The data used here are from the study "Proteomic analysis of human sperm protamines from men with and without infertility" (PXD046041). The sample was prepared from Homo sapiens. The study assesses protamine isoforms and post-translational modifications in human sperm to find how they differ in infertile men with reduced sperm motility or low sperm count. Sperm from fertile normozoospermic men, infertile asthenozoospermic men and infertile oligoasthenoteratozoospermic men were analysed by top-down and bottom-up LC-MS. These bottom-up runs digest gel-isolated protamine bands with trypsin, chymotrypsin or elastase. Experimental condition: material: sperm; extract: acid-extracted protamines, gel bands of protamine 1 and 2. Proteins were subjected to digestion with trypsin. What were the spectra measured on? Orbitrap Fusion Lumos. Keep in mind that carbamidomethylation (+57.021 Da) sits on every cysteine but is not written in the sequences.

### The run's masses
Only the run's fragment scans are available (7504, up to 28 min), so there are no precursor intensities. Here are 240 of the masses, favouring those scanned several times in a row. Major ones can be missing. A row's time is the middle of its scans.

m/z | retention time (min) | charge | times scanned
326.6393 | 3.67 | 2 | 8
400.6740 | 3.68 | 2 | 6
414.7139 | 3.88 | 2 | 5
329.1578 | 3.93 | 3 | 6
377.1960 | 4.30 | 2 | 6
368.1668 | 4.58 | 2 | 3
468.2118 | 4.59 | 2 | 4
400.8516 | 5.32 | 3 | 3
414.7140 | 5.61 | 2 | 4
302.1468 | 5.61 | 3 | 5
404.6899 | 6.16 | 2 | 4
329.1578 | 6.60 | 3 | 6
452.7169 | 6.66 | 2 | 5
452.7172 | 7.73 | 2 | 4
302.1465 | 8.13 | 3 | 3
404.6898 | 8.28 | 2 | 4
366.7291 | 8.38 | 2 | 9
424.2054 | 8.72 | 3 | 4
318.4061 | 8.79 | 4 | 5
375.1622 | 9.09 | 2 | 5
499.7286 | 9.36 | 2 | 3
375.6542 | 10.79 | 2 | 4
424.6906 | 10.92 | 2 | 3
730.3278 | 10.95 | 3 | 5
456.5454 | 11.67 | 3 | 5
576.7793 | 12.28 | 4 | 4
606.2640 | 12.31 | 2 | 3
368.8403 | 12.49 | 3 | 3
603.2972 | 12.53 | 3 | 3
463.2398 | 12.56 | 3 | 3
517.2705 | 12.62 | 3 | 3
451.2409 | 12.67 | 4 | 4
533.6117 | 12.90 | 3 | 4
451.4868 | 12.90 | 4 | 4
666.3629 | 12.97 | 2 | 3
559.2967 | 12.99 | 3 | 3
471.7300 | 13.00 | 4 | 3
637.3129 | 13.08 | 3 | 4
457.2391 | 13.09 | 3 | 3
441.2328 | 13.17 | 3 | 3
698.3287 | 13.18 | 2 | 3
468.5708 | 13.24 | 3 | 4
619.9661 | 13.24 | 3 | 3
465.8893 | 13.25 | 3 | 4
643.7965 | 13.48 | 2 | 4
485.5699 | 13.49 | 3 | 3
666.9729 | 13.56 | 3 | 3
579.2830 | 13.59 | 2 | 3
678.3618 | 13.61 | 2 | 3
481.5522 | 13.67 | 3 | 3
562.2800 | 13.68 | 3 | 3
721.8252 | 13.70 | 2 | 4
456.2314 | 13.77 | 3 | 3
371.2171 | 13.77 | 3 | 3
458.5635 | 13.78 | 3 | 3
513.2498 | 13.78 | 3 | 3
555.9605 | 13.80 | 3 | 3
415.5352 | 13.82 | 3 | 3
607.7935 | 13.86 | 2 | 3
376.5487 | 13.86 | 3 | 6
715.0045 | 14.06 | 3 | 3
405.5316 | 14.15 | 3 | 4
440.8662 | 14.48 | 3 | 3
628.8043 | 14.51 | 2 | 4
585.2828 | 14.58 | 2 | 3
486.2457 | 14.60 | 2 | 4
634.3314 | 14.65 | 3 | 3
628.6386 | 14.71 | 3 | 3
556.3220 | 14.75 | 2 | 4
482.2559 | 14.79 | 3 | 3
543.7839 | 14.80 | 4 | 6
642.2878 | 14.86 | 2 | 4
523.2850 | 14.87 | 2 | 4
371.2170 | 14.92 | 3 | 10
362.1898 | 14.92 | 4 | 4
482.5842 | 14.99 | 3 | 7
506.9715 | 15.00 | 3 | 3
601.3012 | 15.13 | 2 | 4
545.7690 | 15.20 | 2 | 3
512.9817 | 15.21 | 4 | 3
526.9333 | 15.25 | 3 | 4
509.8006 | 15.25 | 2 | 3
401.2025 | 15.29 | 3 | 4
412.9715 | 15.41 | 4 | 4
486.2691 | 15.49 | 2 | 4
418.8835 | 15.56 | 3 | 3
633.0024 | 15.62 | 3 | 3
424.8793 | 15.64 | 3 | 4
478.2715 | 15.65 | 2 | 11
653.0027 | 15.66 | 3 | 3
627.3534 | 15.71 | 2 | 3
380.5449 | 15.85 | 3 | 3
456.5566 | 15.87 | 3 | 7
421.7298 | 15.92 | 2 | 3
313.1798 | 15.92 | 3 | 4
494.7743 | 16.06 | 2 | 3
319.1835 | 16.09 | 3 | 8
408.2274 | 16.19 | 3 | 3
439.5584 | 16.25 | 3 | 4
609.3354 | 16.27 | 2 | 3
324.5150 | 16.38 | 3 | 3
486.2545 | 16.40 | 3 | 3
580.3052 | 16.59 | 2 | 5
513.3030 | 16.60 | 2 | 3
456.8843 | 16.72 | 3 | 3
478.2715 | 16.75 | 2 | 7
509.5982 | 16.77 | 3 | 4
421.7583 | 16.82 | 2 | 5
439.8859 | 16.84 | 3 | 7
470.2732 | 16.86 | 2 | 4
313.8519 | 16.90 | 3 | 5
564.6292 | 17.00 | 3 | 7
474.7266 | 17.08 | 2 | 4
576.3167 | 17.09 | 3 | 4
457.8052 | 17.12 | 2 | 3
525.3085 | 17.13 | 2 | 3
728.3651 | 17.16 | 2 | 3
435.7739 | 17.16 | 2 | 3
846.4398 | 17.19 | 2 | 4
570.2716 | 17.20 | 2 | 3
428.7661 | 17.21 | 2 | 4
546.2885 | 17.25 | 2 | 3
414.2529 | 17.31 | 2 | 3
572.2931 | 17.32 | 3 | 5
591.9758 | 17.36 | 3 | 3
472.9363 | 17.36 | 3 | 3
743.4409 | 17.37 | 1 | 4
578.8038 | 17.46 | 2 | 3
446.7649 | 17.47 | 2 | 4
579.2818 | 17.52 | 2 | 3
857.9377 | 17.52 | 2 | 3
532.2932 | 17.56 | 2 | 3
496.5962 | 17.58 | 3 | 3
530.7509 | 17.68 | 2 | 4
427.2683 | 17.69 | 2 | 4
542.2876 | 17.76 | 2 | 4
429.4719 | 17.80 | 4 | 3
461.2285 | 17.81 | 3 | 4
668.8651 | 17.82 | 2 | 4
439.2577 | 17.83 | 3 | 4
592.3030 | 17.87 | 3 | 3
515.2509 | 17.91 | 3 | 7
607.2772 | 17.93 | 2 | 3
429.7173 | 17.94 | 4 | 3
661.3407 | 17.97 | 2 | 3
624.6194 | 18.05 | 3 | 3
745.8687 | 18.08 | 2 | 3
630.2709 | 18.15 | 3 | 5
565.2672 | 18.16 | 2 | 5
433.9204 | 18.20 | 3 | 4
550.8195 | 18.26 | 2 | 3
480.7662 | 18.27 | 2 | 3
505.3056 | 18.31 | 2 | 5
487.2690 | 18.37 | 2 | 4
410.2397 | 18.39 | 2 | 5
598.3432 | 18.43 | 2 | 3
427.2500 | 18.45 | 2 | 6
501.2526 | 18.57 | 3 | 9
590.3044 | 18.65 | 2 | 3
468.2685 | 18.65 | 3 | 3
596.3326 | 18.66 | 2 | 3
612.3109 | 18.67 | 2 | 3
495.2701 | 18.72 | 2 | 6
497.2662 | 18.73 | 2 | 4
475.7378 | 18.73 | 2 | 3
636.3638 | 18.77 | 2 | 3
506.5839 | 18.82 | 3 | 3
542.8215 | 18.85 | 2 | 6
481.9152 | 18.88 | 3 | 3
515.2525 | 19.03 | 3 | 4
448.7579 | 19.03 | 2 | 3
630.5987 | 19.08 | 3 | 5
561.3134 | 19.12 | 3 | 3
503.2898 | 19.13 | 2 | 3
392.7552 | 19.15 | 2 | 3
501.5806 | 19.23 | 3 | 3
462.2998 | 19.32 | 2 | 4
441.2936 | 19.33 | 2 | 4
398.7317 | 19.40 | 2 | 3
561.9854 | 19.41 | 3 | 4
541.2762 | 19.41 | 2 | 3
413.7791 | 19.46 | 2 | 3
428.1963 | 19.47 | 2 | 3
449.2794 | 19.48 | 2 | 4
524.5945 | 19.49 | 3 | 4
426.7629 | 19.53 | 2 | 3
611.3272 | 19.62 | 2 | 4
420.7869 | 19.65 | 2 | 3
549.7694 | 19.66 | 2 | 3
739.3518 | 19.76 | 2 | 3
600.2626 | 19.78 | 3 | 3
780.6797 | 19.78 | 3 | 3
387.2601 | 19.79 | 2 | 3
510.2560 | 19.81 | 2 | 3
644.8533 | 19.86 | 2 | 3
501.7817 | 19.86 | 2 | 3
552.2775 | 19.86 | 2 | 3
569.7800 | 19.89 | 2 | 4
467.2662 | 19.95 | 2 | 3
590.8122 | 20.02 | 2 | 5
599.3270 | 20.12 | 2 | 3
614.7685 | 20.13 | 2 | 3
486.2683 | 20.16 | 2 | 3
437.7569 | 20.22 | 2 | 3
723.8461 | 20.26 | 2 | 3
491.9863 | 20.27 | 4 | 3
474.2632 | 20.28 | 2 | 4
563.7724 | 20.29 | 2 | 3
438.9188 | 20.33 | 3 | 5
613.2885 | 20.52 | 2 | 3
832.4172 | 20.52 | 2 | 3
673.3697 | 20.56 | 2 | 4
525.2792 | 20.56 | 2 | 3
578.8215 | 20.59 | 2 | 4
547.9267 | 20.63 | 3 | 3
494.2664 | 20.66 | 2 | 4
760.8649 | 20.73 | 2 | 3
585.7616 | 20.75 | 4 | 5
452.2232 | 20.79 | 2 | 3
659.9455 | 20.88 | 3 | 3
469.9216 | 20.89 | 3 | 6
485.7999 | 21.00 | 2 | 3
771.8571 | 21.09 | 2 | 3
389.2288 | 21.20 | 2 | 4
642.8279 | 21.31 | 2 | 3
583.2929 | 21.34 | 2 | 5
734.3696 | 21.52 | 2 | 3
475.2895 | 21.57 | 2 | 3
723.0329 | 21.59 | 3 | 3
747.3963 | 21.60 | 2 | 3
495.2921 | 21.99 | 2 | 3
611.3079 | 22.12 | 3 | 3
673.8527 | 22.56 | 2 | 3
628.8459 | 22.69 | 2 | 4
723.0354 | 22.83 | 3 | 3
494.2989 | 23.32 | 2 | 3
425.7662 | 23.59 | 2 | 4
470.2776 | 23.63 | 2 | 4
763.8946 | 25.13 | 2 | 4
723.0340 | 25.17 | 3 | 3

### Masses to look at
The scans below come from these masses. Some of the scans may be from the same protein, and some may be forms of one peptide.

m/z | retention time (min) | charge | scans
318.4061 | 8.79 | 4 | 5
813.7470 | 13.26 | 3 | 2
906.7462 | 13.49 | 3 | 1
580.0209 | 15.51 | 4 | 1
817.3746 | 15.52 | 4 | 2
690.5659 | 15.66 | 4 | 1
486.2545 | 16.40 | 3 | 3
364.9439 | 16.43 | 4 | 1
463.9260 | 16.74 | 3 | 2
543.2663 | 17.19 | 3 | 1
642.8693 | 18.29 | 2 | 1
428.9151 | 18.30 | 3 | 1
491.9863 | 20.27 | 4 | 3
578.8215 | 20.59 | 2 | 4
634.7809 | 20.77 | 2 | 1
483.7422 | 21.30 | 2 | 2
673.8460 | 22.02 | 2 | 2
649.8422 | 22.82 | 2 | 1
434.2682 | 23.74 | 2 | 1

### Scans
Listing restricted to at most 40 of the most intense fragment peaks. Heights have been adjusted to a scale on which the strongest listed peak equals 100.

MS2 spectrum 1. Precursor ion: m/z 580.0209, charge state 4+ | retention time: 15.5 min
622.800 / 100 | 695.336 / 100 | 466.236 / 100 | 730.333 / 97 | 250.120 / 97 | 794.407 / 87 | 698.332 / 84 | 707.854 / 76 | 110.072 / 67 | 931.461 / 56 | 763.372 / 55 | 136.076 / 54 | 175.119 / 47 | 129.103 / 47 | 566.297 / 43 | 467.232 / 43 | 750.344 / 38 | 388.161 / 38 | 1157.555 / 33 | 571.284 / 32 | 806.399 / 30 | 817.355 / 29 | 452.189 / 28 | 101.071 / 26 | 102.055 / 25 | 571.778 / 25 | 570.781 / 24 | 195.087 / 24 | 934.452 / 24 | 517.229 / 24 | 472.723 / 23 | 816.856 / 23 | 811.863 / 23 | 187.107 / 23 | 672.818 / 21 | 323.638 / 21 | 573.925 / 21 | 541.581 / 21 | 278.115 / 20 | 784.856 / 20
Sequence: GHHGQEEQGLSPEHVEVYER (very strong, 99%)
From: Protamine-2 (PRM2, P04554)
Peak assignments: 101.071 immonium Q | 102.055 immonium E | 110.072 immonium H | 136.076 immonium Y | 175.119 y1 | 195.087 b2 | 323.638 b6++ | 388.161 b7++ | 452.189 b8++ | 466.236 y7++ | 467.232 y3 | 517.229 b5 | 541.581 b15+++ | 566.297 y4 | 622.800 y10++ | 695.336 y5 | 707.854 y12++ | 763.372 y13-NH3++ | 794.407 y6 | 811.863 b15++ | 931.461 y7 | 1157.555 y9

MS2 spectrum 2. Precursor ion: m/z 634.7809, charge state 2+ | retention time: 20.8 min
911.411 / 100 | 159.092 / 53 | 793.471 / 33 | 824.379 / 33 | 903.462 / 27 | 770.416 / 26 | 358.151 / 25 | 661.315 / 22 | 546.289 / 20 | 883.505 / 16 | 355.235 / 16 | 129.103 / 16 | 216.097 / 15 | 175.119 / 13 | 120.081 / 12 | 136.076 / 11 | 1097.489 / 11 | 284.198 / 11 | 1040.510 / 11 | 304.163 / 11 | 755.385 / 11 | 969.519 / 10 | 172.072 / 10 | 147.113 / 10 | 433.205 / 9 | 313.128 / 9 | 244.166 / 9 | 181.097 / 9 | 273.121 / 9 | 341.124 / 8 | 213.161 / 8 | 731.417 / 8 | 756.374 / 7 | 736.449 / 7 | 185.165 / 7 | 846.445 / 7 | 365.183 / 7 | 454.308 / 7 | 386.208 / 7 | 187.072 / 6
Sequence: NGWSYDIEER (very strong, 99%)
From: NADH dehydrogenase [ubiquinone] iron-sulfur protein 4, mitochondrial (NDUFS4, O43181)
Peak assignments: 136.076 immonium Y | 159.092 immonium W | 172.072 b2 | 175.119 y1 | 304.163 y2 | 341.124 b3-NH3 | 358.151 b3 | 433.205 y3 | 546.289 y4 | 661.315 y5 | 824.379 y6 | 911.411 y7 | 1097.489 y8

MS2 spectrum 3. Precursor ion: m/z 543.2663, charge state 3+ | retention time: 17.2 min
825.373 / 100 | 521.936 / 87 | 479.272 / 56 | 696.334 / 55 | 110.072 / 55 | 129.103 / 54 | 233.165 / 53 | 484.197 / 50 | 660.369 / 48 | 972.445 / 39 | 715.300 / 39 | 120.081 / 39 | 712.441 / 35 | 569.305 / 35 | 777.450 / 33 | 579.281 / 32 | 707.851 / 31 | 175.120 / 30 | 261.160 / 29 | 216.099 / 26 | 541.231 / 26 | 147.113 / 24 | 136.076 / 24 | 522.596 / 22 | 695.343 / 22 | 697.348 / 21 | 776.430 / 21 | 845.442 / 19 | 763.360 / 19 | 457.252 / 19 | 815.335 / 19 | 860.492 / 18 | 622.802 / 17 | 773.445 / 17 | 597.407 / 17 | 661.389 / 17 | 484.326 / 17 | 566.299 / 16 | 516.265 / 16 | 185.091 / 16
Sequence: RPGDDSSHDLM[Oxidation]LLR (moderate, 80%)
From: Prostate-specific antigen (KLK3, P07288), if the peptide is right
Peak assignments: 110.072 immonium H | 175.120 y1 | 457.252 y7++ | 484.197 b9++ | 484.326 y4-CH4SO | 521.936 precursor-CH4SO+++ | 541.231 b5 | 597.407 y5-CH4SO | 715.300 b7 | 776.430 y6

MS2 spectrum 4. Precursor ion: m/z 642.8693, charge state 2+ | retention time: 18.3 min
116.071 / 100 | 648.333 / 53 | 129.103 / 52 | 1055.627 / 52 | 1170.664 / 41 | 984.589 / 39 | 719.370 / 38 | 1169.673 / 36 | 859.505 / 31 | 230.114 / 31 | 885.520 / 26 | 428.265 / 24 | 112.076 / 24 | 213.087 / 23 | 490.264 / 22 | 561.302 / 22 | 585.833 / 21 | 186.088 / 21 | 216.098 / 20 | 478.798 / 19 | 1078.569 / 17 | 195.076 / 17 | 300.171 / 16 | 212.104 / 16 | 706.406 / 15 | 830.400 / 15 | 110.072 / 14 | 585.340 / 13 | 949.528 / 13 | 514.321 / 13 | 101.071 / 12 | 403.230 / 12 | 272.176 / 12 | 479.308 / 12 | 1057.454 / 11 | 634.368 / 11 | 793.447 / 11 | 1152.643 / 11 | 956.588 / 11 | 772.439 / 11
Sequence: KWIKDTIVANP (very strong, 99%)
From: Prostate-specific antigen (KLK3, P07288)
Peak assignments: 116.071 y1 | 212.104 y2-H2O | 213.087 y2-NH3 | 230.114 y2 | 428.265 b3 | 585.340 b10++ | 772.439 b6 | 885.520 b7 | 984.589 b8 | 1055.627 b9 | 1152.643 b10-NH3 | 1169.673 b10

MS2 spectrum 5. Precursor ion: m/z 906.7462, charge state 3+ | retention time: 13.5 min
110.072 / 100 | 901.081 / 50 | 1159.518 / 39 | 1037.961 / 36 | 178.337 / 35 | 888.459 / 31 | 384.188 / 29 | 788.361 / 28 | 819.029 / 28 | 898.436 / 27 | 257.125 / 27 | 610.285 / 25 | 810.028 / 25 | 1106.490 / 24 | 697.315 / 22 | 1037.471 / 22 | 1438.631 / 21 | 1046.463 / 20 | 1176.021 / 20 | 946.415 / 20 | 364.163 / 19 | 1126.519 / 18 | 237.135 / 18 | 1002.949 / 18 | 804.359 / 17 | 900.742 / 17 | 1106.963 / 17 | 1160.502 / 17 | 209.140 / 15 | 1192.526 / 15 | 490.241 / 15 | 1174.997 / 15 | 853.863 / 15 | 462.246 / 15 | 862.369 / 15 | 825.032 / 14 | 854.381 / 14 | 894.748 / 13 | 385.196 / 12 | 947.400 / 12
Sequence: QQLHGQEQGHHGQEEQGLSPEHVE (strong, 90%)
From: Protamine-2 (PRM2, P04554)
Peak assignments: 110.072 immonium H | 209.140 internal-HV-CO | 237.135 internal-HV | 257.125 b2 | 364.163 internal-PEH | 384.188 y3 | 490.241 b4-NH3 | 610.285 y5 | 697.315 y6 | 788.361 y14++ | 804.359 b7-NH3 | 853.863 b15-NH3++ | 862.369 b15++ | 900.742 precursor-H2O+++ | 901.081 precursor-NH3+++ | 946.415 b17-NH3++ | 1002.949 b18-NH3++ | 1046.463 b19-NH3++ | 1106.490 y20++ | 1126.519 b10-NH3 | 1159.518 b21-NH3++ | 1174.997 y21++ | 1438.631 y13

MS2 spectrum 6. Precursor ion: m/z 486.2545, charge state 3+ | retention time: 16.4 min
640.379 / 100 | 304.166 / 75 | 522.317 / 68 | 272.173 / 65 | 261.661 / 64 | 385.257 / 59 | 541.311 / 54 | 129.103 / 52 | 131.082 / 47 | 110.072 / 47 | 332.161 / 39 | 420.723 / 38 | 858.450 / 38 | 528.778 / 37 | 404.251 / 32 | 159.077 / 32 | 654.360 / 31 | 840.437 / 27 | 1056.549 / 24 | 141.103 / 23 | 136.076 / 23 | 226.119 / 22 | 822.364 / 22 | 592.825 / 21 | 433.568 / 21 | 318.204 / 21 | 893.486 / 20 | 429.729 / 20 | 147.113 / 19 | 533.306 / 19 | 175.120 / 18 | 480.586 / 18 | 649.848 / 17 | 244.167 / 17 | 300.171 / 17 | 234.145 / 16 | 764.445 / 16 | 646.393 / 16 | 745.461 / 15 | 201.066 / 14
Sequence: SANKYEEIHLPR (very strong, 99%)
From: Sperm-associated microtubule inner protein 10 (SPMIP10, Q6ZNM6)
Peak assignments: 110.072 immonium H | 131.082 a2 | 136.076 immonium Y | 159.077 b2 | 175.120 y1 | 261.661 y4++ | 272.173 y2 | 318.204 y5++ | 385.257 y3 | 433.568 y10+++ | 480.586 precursor-NH3+++ | 522.317 y4 | 528.778 y8++ | 592.825 y9++ | 649.848 y10++ | 764.445 y6 | 822.364 b7 | 893.486 y7 | 1056.549 y8

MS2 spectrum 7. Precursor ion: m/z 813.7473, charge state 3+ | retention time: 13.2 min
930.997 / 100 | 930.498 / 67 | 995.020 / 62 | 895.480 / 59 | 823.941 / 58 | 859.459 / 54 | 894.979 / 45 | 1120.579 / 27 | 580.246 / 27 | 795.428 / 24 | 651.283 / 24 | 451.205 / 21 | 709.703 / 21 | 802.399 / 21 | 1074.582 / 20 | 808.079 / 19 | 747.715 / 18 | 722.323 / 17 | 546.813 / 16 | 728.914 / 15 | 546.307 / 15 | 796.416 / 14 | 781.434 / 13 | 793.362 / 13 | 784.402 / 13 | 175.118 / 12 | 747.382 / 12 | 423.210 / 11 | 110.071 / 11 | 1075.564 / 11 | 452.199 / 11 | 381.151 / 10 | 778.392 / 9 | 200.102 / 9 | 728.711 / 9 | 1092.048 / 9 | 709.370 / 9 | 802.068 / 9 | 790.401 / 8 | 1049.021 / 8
Sequence: AQGGHEAAAGPQSSVPGRPAQAAPAR (strong, 90%)
From: Uncharacterized protein C1orf202 (C1orf202, A0A1W2PPE3)
Peak assignments: 110.071 immonium H | 175.118 y1 | 200.102 b2 | 381.151 internal-GGHE | 423.210 a5 | 451.205 b5 | 546.307 y11++ | 546.813 y11++ 13C | 580.246 b6 | 651.283 b7 | 722.323 b8 | 747.382 y24+++ | 747.715 y24+++ 13C | 781.434 y8 | 793.362 b9 | 795.428 y16++ | 808.079 precursor-NH3+++ | 823.941 y17++ | 859.459 y18++ | 894.979 y19++ | 895.480 y19++ 13C | 930.498 y20++ | 930.997 y20++ 13C | 995.020 y21++ | 1049.021 b23++ | 1074.582 y11-NH3 | 1092.048 y23++ | 1120.579 y24++

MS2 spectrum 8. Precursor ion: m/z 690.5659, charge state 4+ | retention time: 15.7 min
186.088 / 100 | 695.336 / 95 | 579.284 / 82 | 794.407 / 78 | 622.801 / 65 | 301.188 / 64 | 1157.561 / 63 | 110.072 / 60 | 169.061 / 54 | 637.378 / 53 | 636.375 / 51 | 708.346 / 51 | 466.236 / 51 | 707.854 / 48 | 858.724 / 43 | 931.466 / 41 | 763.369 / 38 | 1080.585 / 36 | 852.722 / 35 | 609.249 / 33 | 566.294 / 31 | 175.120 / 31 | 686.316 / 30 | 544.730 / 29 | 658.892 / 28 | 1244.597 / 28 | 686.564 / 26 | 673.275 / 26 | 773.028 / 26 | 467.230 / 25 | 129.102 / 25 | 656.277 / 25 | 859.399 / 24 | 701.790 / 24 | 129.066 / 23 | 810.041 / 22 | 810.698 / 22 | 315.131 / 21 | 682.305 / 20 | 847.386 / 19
Against scan 1, this peptide measures about 442.18 Da heavier. Shared peaks include scan 1's y4, y5, y6, y7, y7++, y9, y10++ and y12++. Moved by the same mass, divided by the ion's charge: that scan's b6++ to 544.730 (b10++ here), b7++ to 609.249 (b11++ here), b8++ to 673.275 (b12++ here).
Sequence: GQEQGHHGQEEQGLSPEHVEVYER (very strong, 99%)
From: Protamine-2 (PRM2, P04554)
Peak assignments: 110.072 immonium H | 169.061 b2-NH3 | 175.120 y1 | 186.088 b2 | 315.131 b3 | 466.236 y7++ | 467.230 y3 | 544.730 b10++ | 566.294 y4 | 579.284 y9++ | 609.249 b11++ | 622.801 y10++ | 673.275 b12++ | 686.316 precursor-NH3++++ | 686.564 precursor-NH3++++ 13C | 695.336 y5 | 701.790 b13++ | 707.854 y12++ | 763.369 y13-NH3++ | 773.028 y20+++ | 794.407 y6 | 858.724 y22+++ | 931.466 y7 | 1157.561 y9 | 1244.597 y10

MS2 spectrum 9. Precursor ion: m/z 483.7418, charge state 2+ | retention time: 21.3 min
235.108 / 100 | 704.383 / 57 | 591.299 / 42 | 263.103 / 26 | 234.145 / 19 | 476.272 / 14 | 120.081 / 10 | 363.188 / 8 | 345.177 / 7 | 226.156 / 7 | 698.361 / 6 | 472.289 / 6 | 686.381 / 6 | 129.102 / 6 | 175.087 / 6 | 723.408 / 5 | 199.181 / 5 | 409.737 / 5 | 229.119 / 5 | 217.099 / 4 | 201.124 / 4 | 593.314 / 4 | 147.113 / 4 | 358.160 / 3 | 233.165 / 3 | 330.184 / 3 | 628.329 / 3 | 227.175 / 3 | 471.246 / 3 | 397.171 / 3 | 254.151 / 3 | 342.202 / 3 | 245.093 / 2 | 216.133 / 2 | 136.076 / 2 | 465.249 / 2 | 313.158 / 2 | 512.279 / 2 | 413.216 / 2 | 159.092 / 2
Sequence: DFIDIESK (very strong, 99%)
From: Lipoprotein lipase (LPL, P06858)
Peak assignments: 120.081 immonium F | 129.102 y1-H2O | 147.113 y1 | 201.124 internal-ID-CO | 216.133 y2-H2O | 229.119 internal-ID | 234.145 y2 | 235.108 a2 | 245.093 b2-H2O | 263.103 b2 | 342.202 internal-IDI | 345.177 y3-H2O | 358.160 internal-DIE | 363.188 y3 | 471.246 internal-IDIE | 476.272 y4 | 591.299 y5 | 704.383 y6

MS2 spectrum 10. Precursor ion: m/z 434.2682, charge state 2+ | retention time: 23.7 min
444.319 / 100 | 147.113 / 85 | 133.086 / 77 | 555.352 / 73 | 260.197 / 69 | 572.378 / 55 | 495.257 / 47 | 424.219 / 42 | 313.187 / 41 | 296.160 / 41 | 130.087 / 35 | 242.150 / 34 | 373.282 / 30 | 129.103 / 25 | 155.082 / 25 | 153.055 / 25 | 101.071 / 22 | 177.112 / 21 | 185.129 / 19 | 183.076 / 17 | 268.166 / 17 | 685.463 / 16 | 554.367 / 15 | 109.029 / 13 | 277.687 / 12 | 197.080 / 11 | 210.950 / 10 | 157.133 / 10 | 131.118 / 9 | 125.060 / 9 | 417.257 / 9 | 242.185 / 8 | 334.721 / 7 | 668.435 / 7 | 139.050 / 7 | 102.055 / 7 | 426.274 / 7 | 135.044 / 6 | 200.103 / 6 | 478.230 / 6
Sequence: [Gln->pyro-Glu]-QALQALLK (very strong, 99%)
From: Protein chibby homolog 2 (CBY2, Q8NA61)
Peak assignments: 101.071 immonium Q | 129.103 y1-H2O | 130.087 y1-NH3 | 147.113 y1 | 155.082 a2 | 157.133 internal-AL-CO | 183.076 b2 | 185.129 internal-AL | 200.103 internal-QA | 242.150 internal-LQ | 242.185 y2-H2O | 260.197 y2 | 268.166 a3 | 296.160 b3 | 313.187 internal-ALQ | 334.721 y6-NH3++ | 373.282 y3 | 424.219 b4 | 426.274 internal-LQAL | 444.319 y4 | 478.230 b5-NH3 | 495.257 b5 | 555.352 y5-NH3 | 572.378 y5 | 668.435 y6-NH3 | 685.463 y6

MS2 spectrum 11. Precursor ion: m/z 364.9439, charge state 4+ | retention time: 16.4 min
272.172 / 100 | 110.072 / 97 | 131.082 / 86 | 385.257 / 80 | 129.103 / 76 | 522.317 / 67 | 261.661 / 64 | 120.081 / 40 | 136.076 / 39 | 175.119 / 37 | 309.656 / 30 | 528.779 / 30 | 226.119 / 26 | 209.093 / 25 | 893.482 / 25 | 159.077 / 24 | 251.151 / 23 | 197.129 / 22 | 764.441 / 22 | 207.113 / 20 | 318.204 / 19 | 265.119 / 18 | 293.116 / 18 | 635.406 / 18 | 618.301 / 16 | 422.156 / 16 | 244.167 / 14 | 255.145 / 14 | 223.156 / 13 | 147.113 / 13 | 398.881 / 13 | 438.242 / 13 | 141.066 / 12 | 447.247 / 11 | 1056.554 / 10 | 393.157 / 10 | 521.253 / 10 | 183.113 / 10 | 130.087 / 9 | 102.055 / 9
The same neutral mass as scan 6, at another charge and at about the same time. Shared peaks include that scan's y3, y4, y4++, y5++, y6, y7, y8 and y8++.
Sequence: SANKYEEIHLPR (very strong, 99%)
From: Sperm-associated microtubule inner protein 10 (SPMIP10, Q6ZNM6)
Peak assignments: 102.055 immonium E | 110.072 immonium H | 131.082 a2 | 136.076 immonium Y | 141.066 b2-H2O | 159.077 b2 | 175.119 y1 | 223.156 internal-IH-CO | 251.151 internal-IH | 255.145 y2-NH3 | 261.661 y4++ | 265.119 internal-YE-CO | 272.172 y2 | 293.116 internal-YE | 318.204 y5++ | 385.257 y3 | 422.156 internal-YEE | 438.242 y7-H2O++ | 447.247 y7++ | 522.317 y4 | 528.779 y8++ | 635.406 y5 | 764.441 y6 | 893.482 y7 | 1056.554 y8

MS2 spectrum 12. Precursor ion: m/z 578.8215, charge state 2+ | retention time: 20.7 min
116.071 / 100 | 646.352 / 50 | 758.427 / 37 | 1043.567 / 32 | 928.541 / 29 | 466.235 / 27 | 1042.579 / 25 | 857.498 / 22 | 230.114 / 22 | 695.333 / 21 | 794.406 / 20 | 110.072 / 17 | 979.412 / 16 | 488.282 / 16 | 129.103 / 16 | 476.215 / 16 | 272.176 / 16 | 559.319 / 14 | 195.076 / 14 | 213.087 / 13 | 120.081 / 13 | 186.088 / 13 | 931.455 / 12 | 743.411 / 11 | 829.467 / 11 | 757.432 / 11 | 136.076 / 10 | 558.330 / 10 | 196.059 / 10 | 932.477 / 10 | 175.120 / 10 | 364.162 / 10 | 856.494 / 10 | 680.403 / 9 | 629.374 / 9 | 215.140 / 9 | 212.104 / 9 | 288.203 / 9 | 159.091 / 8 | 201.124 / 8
Compared with scan 4, this peptide measures about 128.10 Da lighter. Recurring here: scan 4's y1 and y2. Shifted by that mass: scan 4's b7 to 757.432 (b6 here), b8 to 856.494 (b7 here).
Sequence: WIKDTIVANP (strong, 90%)
From: Prostate-specific antigen (KLK3, P07288)
Peak assignments: 116.071 y1 | 159.091 immonium W | 212.104 y2-H2O | 213.087 y2-NH3 | 230.114 y2 | 272.176 a2 | 757.432 b6 | 856.494 b7

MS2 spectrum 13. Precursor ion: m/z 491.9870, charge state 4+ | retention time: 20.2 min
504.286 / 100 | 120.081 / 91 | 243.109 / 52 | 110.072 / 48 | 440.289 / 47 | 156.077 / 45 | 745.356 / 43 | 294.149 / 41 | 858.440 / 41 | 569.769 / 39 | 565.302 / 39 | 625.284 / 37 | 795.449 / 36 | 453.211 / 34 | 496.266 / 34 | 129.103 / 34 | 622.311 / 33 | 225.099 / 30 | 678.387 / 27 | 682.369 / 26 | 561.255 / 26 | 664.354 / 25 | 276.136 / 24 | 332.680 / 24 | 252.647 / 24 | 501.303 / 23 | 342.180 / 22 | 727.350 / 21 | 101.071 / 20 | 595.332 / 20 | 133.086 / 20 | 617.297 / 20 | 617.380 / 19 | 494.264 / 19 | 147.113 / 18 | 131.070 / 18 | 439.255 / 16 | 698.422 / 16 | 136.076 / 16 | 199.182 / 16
Sequence: HSLFHPEDTGQVFQVSH (very strong, 99%)
From: Prostate-specific antigen (KLK3, P07288)
Peak assignments: 101.071 immonium Q | 110.072 immonium H | 120.081 immonium F | 156.077 y1 | 225.099 b2 | 243.109 y2 | 342.180 y3 | 453.211 y4-NH3 | 561.255 b10++ | 622.311 b5 | 625.284 b11++

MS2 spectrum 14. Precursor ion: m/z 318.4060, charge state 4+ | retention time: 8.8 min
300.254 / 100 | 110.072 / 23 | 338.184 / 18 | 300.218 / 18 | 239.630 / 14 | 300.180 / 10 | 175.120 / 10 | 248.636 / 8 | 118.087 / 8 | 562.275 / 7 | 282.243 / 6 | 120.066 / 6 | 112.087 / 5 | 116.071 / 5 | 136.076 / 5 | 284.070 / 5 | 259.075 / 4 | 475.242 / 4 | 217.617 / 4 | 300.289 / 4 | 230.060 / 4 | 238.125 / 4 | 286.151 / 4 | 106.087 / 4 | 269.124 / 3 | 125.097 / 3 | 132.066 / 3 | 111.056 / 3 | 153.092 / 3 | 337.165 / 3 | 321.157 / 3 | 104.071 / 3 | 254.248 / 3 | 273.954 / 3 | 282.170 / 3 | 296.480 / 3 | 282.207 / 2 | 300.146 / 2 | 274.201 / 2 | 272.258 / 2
Sequence: ERTHGQSHYR (very strong, 99%)
From: Protamine-2 (PRM2, P04554)
Peak assignments: 110.072 immonium H | 112.087 immonium R-NH3 | 136.076 immonium Y | 175.120 y1 | 238.125 y3++ | 269.124 b2-NH3 | 286.151 b2 | 321.157 y2-NH3 | 338.184 y2 | 475.242 y3 | 562.275 y4

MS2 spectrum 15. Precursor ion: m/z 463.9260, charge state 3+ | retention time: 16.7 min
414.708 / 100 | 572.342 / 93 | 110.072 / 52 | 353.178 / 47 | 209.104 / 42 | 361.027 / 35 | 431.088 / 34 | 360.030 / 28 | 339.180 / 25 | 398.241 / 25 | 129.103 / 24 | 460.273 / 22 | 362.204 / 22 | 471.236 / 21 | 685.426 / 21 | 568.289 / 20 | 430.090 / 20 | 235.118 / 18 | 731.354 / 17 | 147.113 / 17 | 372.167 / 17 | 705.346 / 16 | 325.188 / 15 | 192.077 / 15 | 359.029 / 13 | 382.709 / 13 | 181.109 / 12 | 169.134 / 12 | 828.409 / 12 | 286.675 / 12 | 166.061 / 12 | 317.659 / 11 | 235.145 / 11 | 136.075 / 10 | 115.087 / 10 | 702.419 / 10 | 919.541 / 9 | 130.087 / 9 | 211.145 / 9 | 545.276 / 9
Sequence: AHYVPHLPINTK (very strong, 99%)
From: Stabilizer of axonemal microtubules 1 (SAXO1, Q8IYX7)
Peak assignments: 110.072 immonium H | 129.103 y1-H2O | 130.087 y1-NH3 | 136.075 immonium Y | 147.113 y1 | 181.109 a2 | 209.104 b2 | 211.145 internal-LP | 235.118 internal-PH | 286.675 y5++ | 325.188 internal-PIN | 353.178 b6++ | 362.204 y3 | 372.167 b3 | 460.273 y8++ | 471.236 b4 | 568.289 b5 | 572.342 y5 | 685.426 y6 | 705.346 b6 | 919.541 y8
Further peaks fit a co-eluting peptide: VPWM[Oxidation]PPGK (2+), giving 398.241 y4 | 545.276 y5 | 731.354 y6 | 828.409 y7

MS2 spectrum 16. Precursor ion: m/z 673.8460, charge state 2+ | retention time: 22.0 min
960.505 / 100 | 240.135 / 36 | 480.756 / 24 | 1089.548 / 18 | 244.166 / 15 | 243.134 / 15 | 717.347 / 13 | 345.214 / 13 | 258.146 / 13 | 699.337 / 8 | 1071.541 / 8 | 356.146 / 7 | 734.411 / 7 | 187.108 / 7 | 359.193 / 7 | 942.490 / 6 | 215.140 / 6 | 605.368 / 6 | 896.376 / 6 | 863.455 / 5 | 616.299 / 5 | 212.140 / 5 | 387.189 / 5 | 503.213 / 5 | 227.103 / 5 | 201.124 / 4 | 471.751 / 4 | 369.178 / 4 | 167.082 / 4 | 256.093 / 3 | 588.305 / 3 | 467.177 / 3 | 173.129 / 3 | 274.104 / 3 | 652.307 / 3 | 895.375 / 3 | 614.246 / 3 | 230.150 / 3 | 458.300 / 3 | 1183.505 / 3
Sequence: GSIEPEEFLTPK (very strong, 99%)
From: Prostate-specific antigen (KLK3, P07288)
Peak assignments: 173.129 internal-SI-CO | 201.124 internal-SI | 215.140 internal-LT | 227.103 internal-EP | 230.150 a3 | 240.135 b3-H2O | 243.134 internal-IE | 244.166 y2 | 258.146 b3 | 345.214 y3 | 356.146 internal-EPE | 359.193 y6-NH3++ | 369.178 b4-H2O | 387.189 b4 | 458.300 y4 | 471.751 y8-H2O++ | 480.756 y8++ | 503.213 internal-PEEF | 605.368 y5 | 616.299 internal-PEEFL | 717.347 internal-PEEFLT | 734.411 y6 | 863.455 y7 | 942.490 y8-H2O | 960.505 y8 | 1071.541 y9-H2O | 1089.548 y9

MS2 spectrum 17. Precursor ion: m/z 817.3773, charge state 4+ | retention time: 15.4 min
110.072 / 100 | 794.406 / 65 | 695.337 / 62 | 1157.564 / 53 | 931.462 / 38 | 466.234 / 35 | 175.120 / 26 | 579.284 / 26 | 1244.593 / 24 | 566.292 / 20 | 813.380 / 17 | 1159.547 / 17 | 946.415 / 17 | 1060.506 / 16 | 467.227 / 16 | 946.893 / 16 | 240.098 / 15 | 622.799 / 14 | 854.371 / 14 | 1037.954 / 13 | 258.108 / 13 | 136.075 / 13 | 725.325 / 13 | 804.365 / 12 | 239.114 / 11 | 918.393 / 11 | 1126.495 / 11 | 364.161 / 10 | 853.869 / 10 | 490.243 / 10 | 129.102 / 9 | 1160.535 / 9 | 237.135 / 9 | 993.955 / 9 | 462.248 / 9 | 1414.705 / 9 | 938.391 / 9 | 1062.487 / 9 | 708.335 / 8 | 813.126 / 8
Sequence: QQLHGQEQGHHGQ[Deamidated]EEQGLSPEHVEVYER (weak, 40%); alternatively QQLHGQEQGHHGQEEQ[Deamidated]GLSPEHVEVYER (very weak, 35%); alternatively Q[Deamidated]QLHGQEQGHHGQEEQGLSPEHVEVYER (very weak, 5%)
Too few site-determining ions to place the modification firmly.
From: Protamine-2 (PRM2, P04554)
Peak assignments for the first candidate: 110.072 immonium H | 136.075 immonium Y | 175.120 y1 | 237.135 internal-HV | 239.114 b2-H2O | 240.098 b2-NH3 | 258.108 internal-QE | 364.161 internal-PEH | 466.234 y7++ | 467.227 y3 | 490.243 b4-NH3 | 566.292 y4 | 579.284 y9++ | 622.799 y10++ | 695.337 y5 | 725.325 b13-NH3++ | 794.406 y6 | 804.365 b7-NH3 | 813.126 precursor-NH3++++ | 813.380 precursor-NH3++++ 13C | 853.869 b15-H2O++ | 854.371 b15-NH3++ | 918.393 b16-NH3++ | 931.462 y7 | 946.415 b17-H2O++ | 946.893 b17-NH3++ | 993.955 y17++ | 1060.506 y8 | 1062.487 y18++ | 1126.495 b10-NH3 | 1157.564 y9 | 1244.593 y10 | 1414.705 y12

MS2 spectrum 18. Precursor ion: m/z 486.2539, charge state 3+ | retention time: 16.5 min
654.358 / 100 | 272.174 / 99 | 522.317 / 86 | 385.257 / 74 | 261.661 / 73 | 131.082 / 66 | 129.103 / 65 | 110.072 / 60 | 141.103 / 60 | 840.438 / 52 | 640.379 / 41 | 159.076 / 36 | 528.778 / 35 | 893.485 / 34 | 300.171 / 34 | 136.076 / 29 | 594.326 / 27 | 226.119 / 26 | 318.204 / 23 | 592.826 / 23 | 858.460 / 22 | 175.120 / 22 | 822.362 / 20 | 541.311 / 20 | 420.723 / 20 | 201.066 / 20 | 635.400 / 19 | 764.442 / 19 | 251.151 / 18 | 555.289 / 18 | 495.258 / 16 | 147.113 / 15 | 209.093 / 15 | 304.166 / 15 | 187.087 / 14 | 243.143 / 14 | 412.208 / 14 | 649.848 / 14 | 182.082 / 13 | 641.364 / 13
Same precursor as scan 6 and at about the same time. The peaks in common include scan 6's y4, y4++, y5++, y6, y7, y8++, y9++ and y10++.
Sequence: SANKYEEIHLPR (very strong, 99%)
From: Sperm-associated microtubule inner protein 10 (SPMIP10, Q6ZNM6)
Peak assignments: 110.072 immonium H | 131.082 a2 | 136.076 immonium Y | 159.076 b2 | 175.120 y1 | 251.151 internal-IH | 261.661 y4++ | 272.174 y2 | 318.204 y5++ | 385.257 y3 | 522.317 y4 | 528.778 y8++ | 592.826 y9++ | 635.400 y5 | 649.848 y10++ | 764.442 y6 | 822.362 b7 | 893.485 y7

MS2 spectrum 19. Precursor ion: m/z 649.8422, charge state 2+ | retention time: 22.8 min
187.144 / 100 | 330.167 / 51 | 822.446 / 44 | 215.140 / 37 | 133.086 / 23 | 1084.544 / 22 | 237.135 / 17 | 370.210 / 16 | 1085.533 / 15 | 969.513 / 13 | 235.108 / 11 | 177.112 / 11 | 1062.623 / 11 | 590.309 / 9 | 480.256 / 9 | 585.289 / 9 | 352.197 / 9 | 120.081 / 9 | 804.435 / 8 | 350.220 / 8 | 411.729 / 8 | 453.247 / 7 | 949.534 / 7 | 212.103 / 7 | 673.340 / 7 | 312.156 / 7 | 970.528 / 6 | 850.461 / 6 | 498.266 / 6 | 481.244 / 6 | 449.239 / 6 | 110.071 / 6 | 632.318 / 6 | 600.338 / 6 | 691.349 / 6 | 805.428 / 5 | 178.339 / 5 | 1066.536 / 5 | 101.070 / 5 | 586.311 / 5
Sequence: TLDFPNIQHTL (very strong, 99%)
From: Piercer of microtubule wall 2 protein (PIERCE2, H3BRN8)
Peak assignments: 101.070 immonium Q | 110.071 immonium H | 120.081 immonium F | 187.144 a2 | 212.103 internal-PN | 215.140 b2 | 312.156 b3-H2O | 330.167 b3 | 352.197 y3-H2O | 370.210 y3 | 411.729 y7++ | 453.247 internal-PNIQ | 480.256 y4-H2O | 481.244 y4-NH3 | 498.266 y4 | 590.309 y10-H2O++ | 691.349 internal-PNIQHT | 804.435 y7-H2O | 805.428 y7-NH3 | 822.446 y7 | 969.513 y8 | 1066.536 b9 | 1084.544 y9

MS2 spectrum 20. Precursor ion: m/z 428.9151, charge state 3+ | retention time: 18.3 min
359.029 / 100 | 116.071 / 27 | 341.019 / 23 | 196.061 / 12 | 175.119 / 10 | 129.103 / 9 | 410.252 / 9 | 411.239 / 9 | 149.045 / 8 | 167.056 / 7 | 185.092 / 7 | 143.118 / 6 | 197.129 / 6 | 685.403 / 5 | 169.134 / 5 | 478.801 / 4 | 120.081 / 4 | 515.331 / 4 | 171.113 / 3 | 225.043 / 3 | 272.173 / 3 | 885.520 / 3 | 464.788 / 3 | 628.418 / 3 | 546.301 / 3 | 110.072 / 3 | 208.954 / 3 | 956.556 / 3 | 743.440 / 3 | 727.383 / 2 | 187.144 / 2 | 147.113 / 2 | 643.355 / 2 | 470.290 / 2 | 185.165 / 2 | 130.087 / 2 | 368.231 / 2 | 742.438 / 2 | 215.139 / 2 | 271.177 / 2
Sequence: KWIKDTIVANP (weak, 60%)
From: Prostate-specific antigen (KLK3, P07288), if the peptide is right
Peak assignments: 116.071 y1 | 410.252 b3-H2O | 411.239 b3-NH3 | 885.520 b7

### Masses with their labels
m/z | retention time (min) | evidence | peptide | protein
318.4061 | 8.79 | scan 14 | ERTHGQSHYR | PRM2
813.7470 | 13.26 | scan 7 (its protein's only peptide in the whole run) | AQGGHEAAAGPQSSVPGRPAQAAPAR | C1orf202 (rests on one peptide)
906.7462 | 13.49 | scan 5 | QQLHGQEQGHHGQEEQGLSPEHVE | PRM2
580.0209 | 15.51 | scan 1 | GHHGQEEQGLSPEHVEVYER | PRM2
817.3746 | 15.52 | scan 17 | QQLHGQEQGHHGQ[Deamidated]EEQGLSPEHVEVYER (site uncertain) | PRM2
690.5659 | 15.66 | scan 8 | GQEQGHHGQEEQGLSPEHVEVYER | PRM2
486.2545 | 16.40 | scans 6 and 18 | SANKYEEIHLPR | SPMIP10
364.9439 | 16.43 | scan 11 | SANKYEEIHLPR | SPMIP10
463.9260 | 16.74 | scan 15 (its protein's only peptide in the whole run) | AHYVPHLPINTK | SAXO1 (rests on one peptide)
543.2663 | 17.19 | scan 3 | RPGDDSSHDLM[Oxidation]LLR (uncertain) | KLK3, if the peptide is right
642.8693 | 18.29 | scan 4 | KWIKDTIVANP | KLK3
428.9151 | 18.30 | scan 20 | KWIKDTIVANP (uncertain) | KLK3, if the peptide is right
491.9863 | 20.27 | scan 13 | HSLFHPEDTGQVFQVSH | KLK3
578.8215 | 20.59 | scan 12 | WIKDTIVANP | KLK3
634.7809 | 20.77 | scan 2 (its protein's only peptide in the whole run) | NGWSYDIEER | NDUFS4 (rests on one peptide)
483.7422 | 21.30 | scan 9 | DFIDIESK | LPL
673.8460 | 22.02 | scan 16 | GSIEPEEFLTPK | KLK3
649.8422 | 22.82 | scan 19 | TLDFPNIQHTL | PIERCE2
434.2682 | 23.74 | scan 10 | [Gln->pyro-Glu]-QALQALLK | CBY2

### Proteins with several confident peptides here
- Scans 1, 5, 8, 14 and 17: 5 peptides of Protamine-2 (PRM2, P04554). These scans cover residues 19-54 of its 102 residues.
- Scans 4, 12, 13 and 16: 4 peptides of Prostate-specific antigen (KLK3, P07288). These scans cover residues 78-94, 158-169 and 251-261 of its 261 residues. Scans 3 and 20 may belong here too.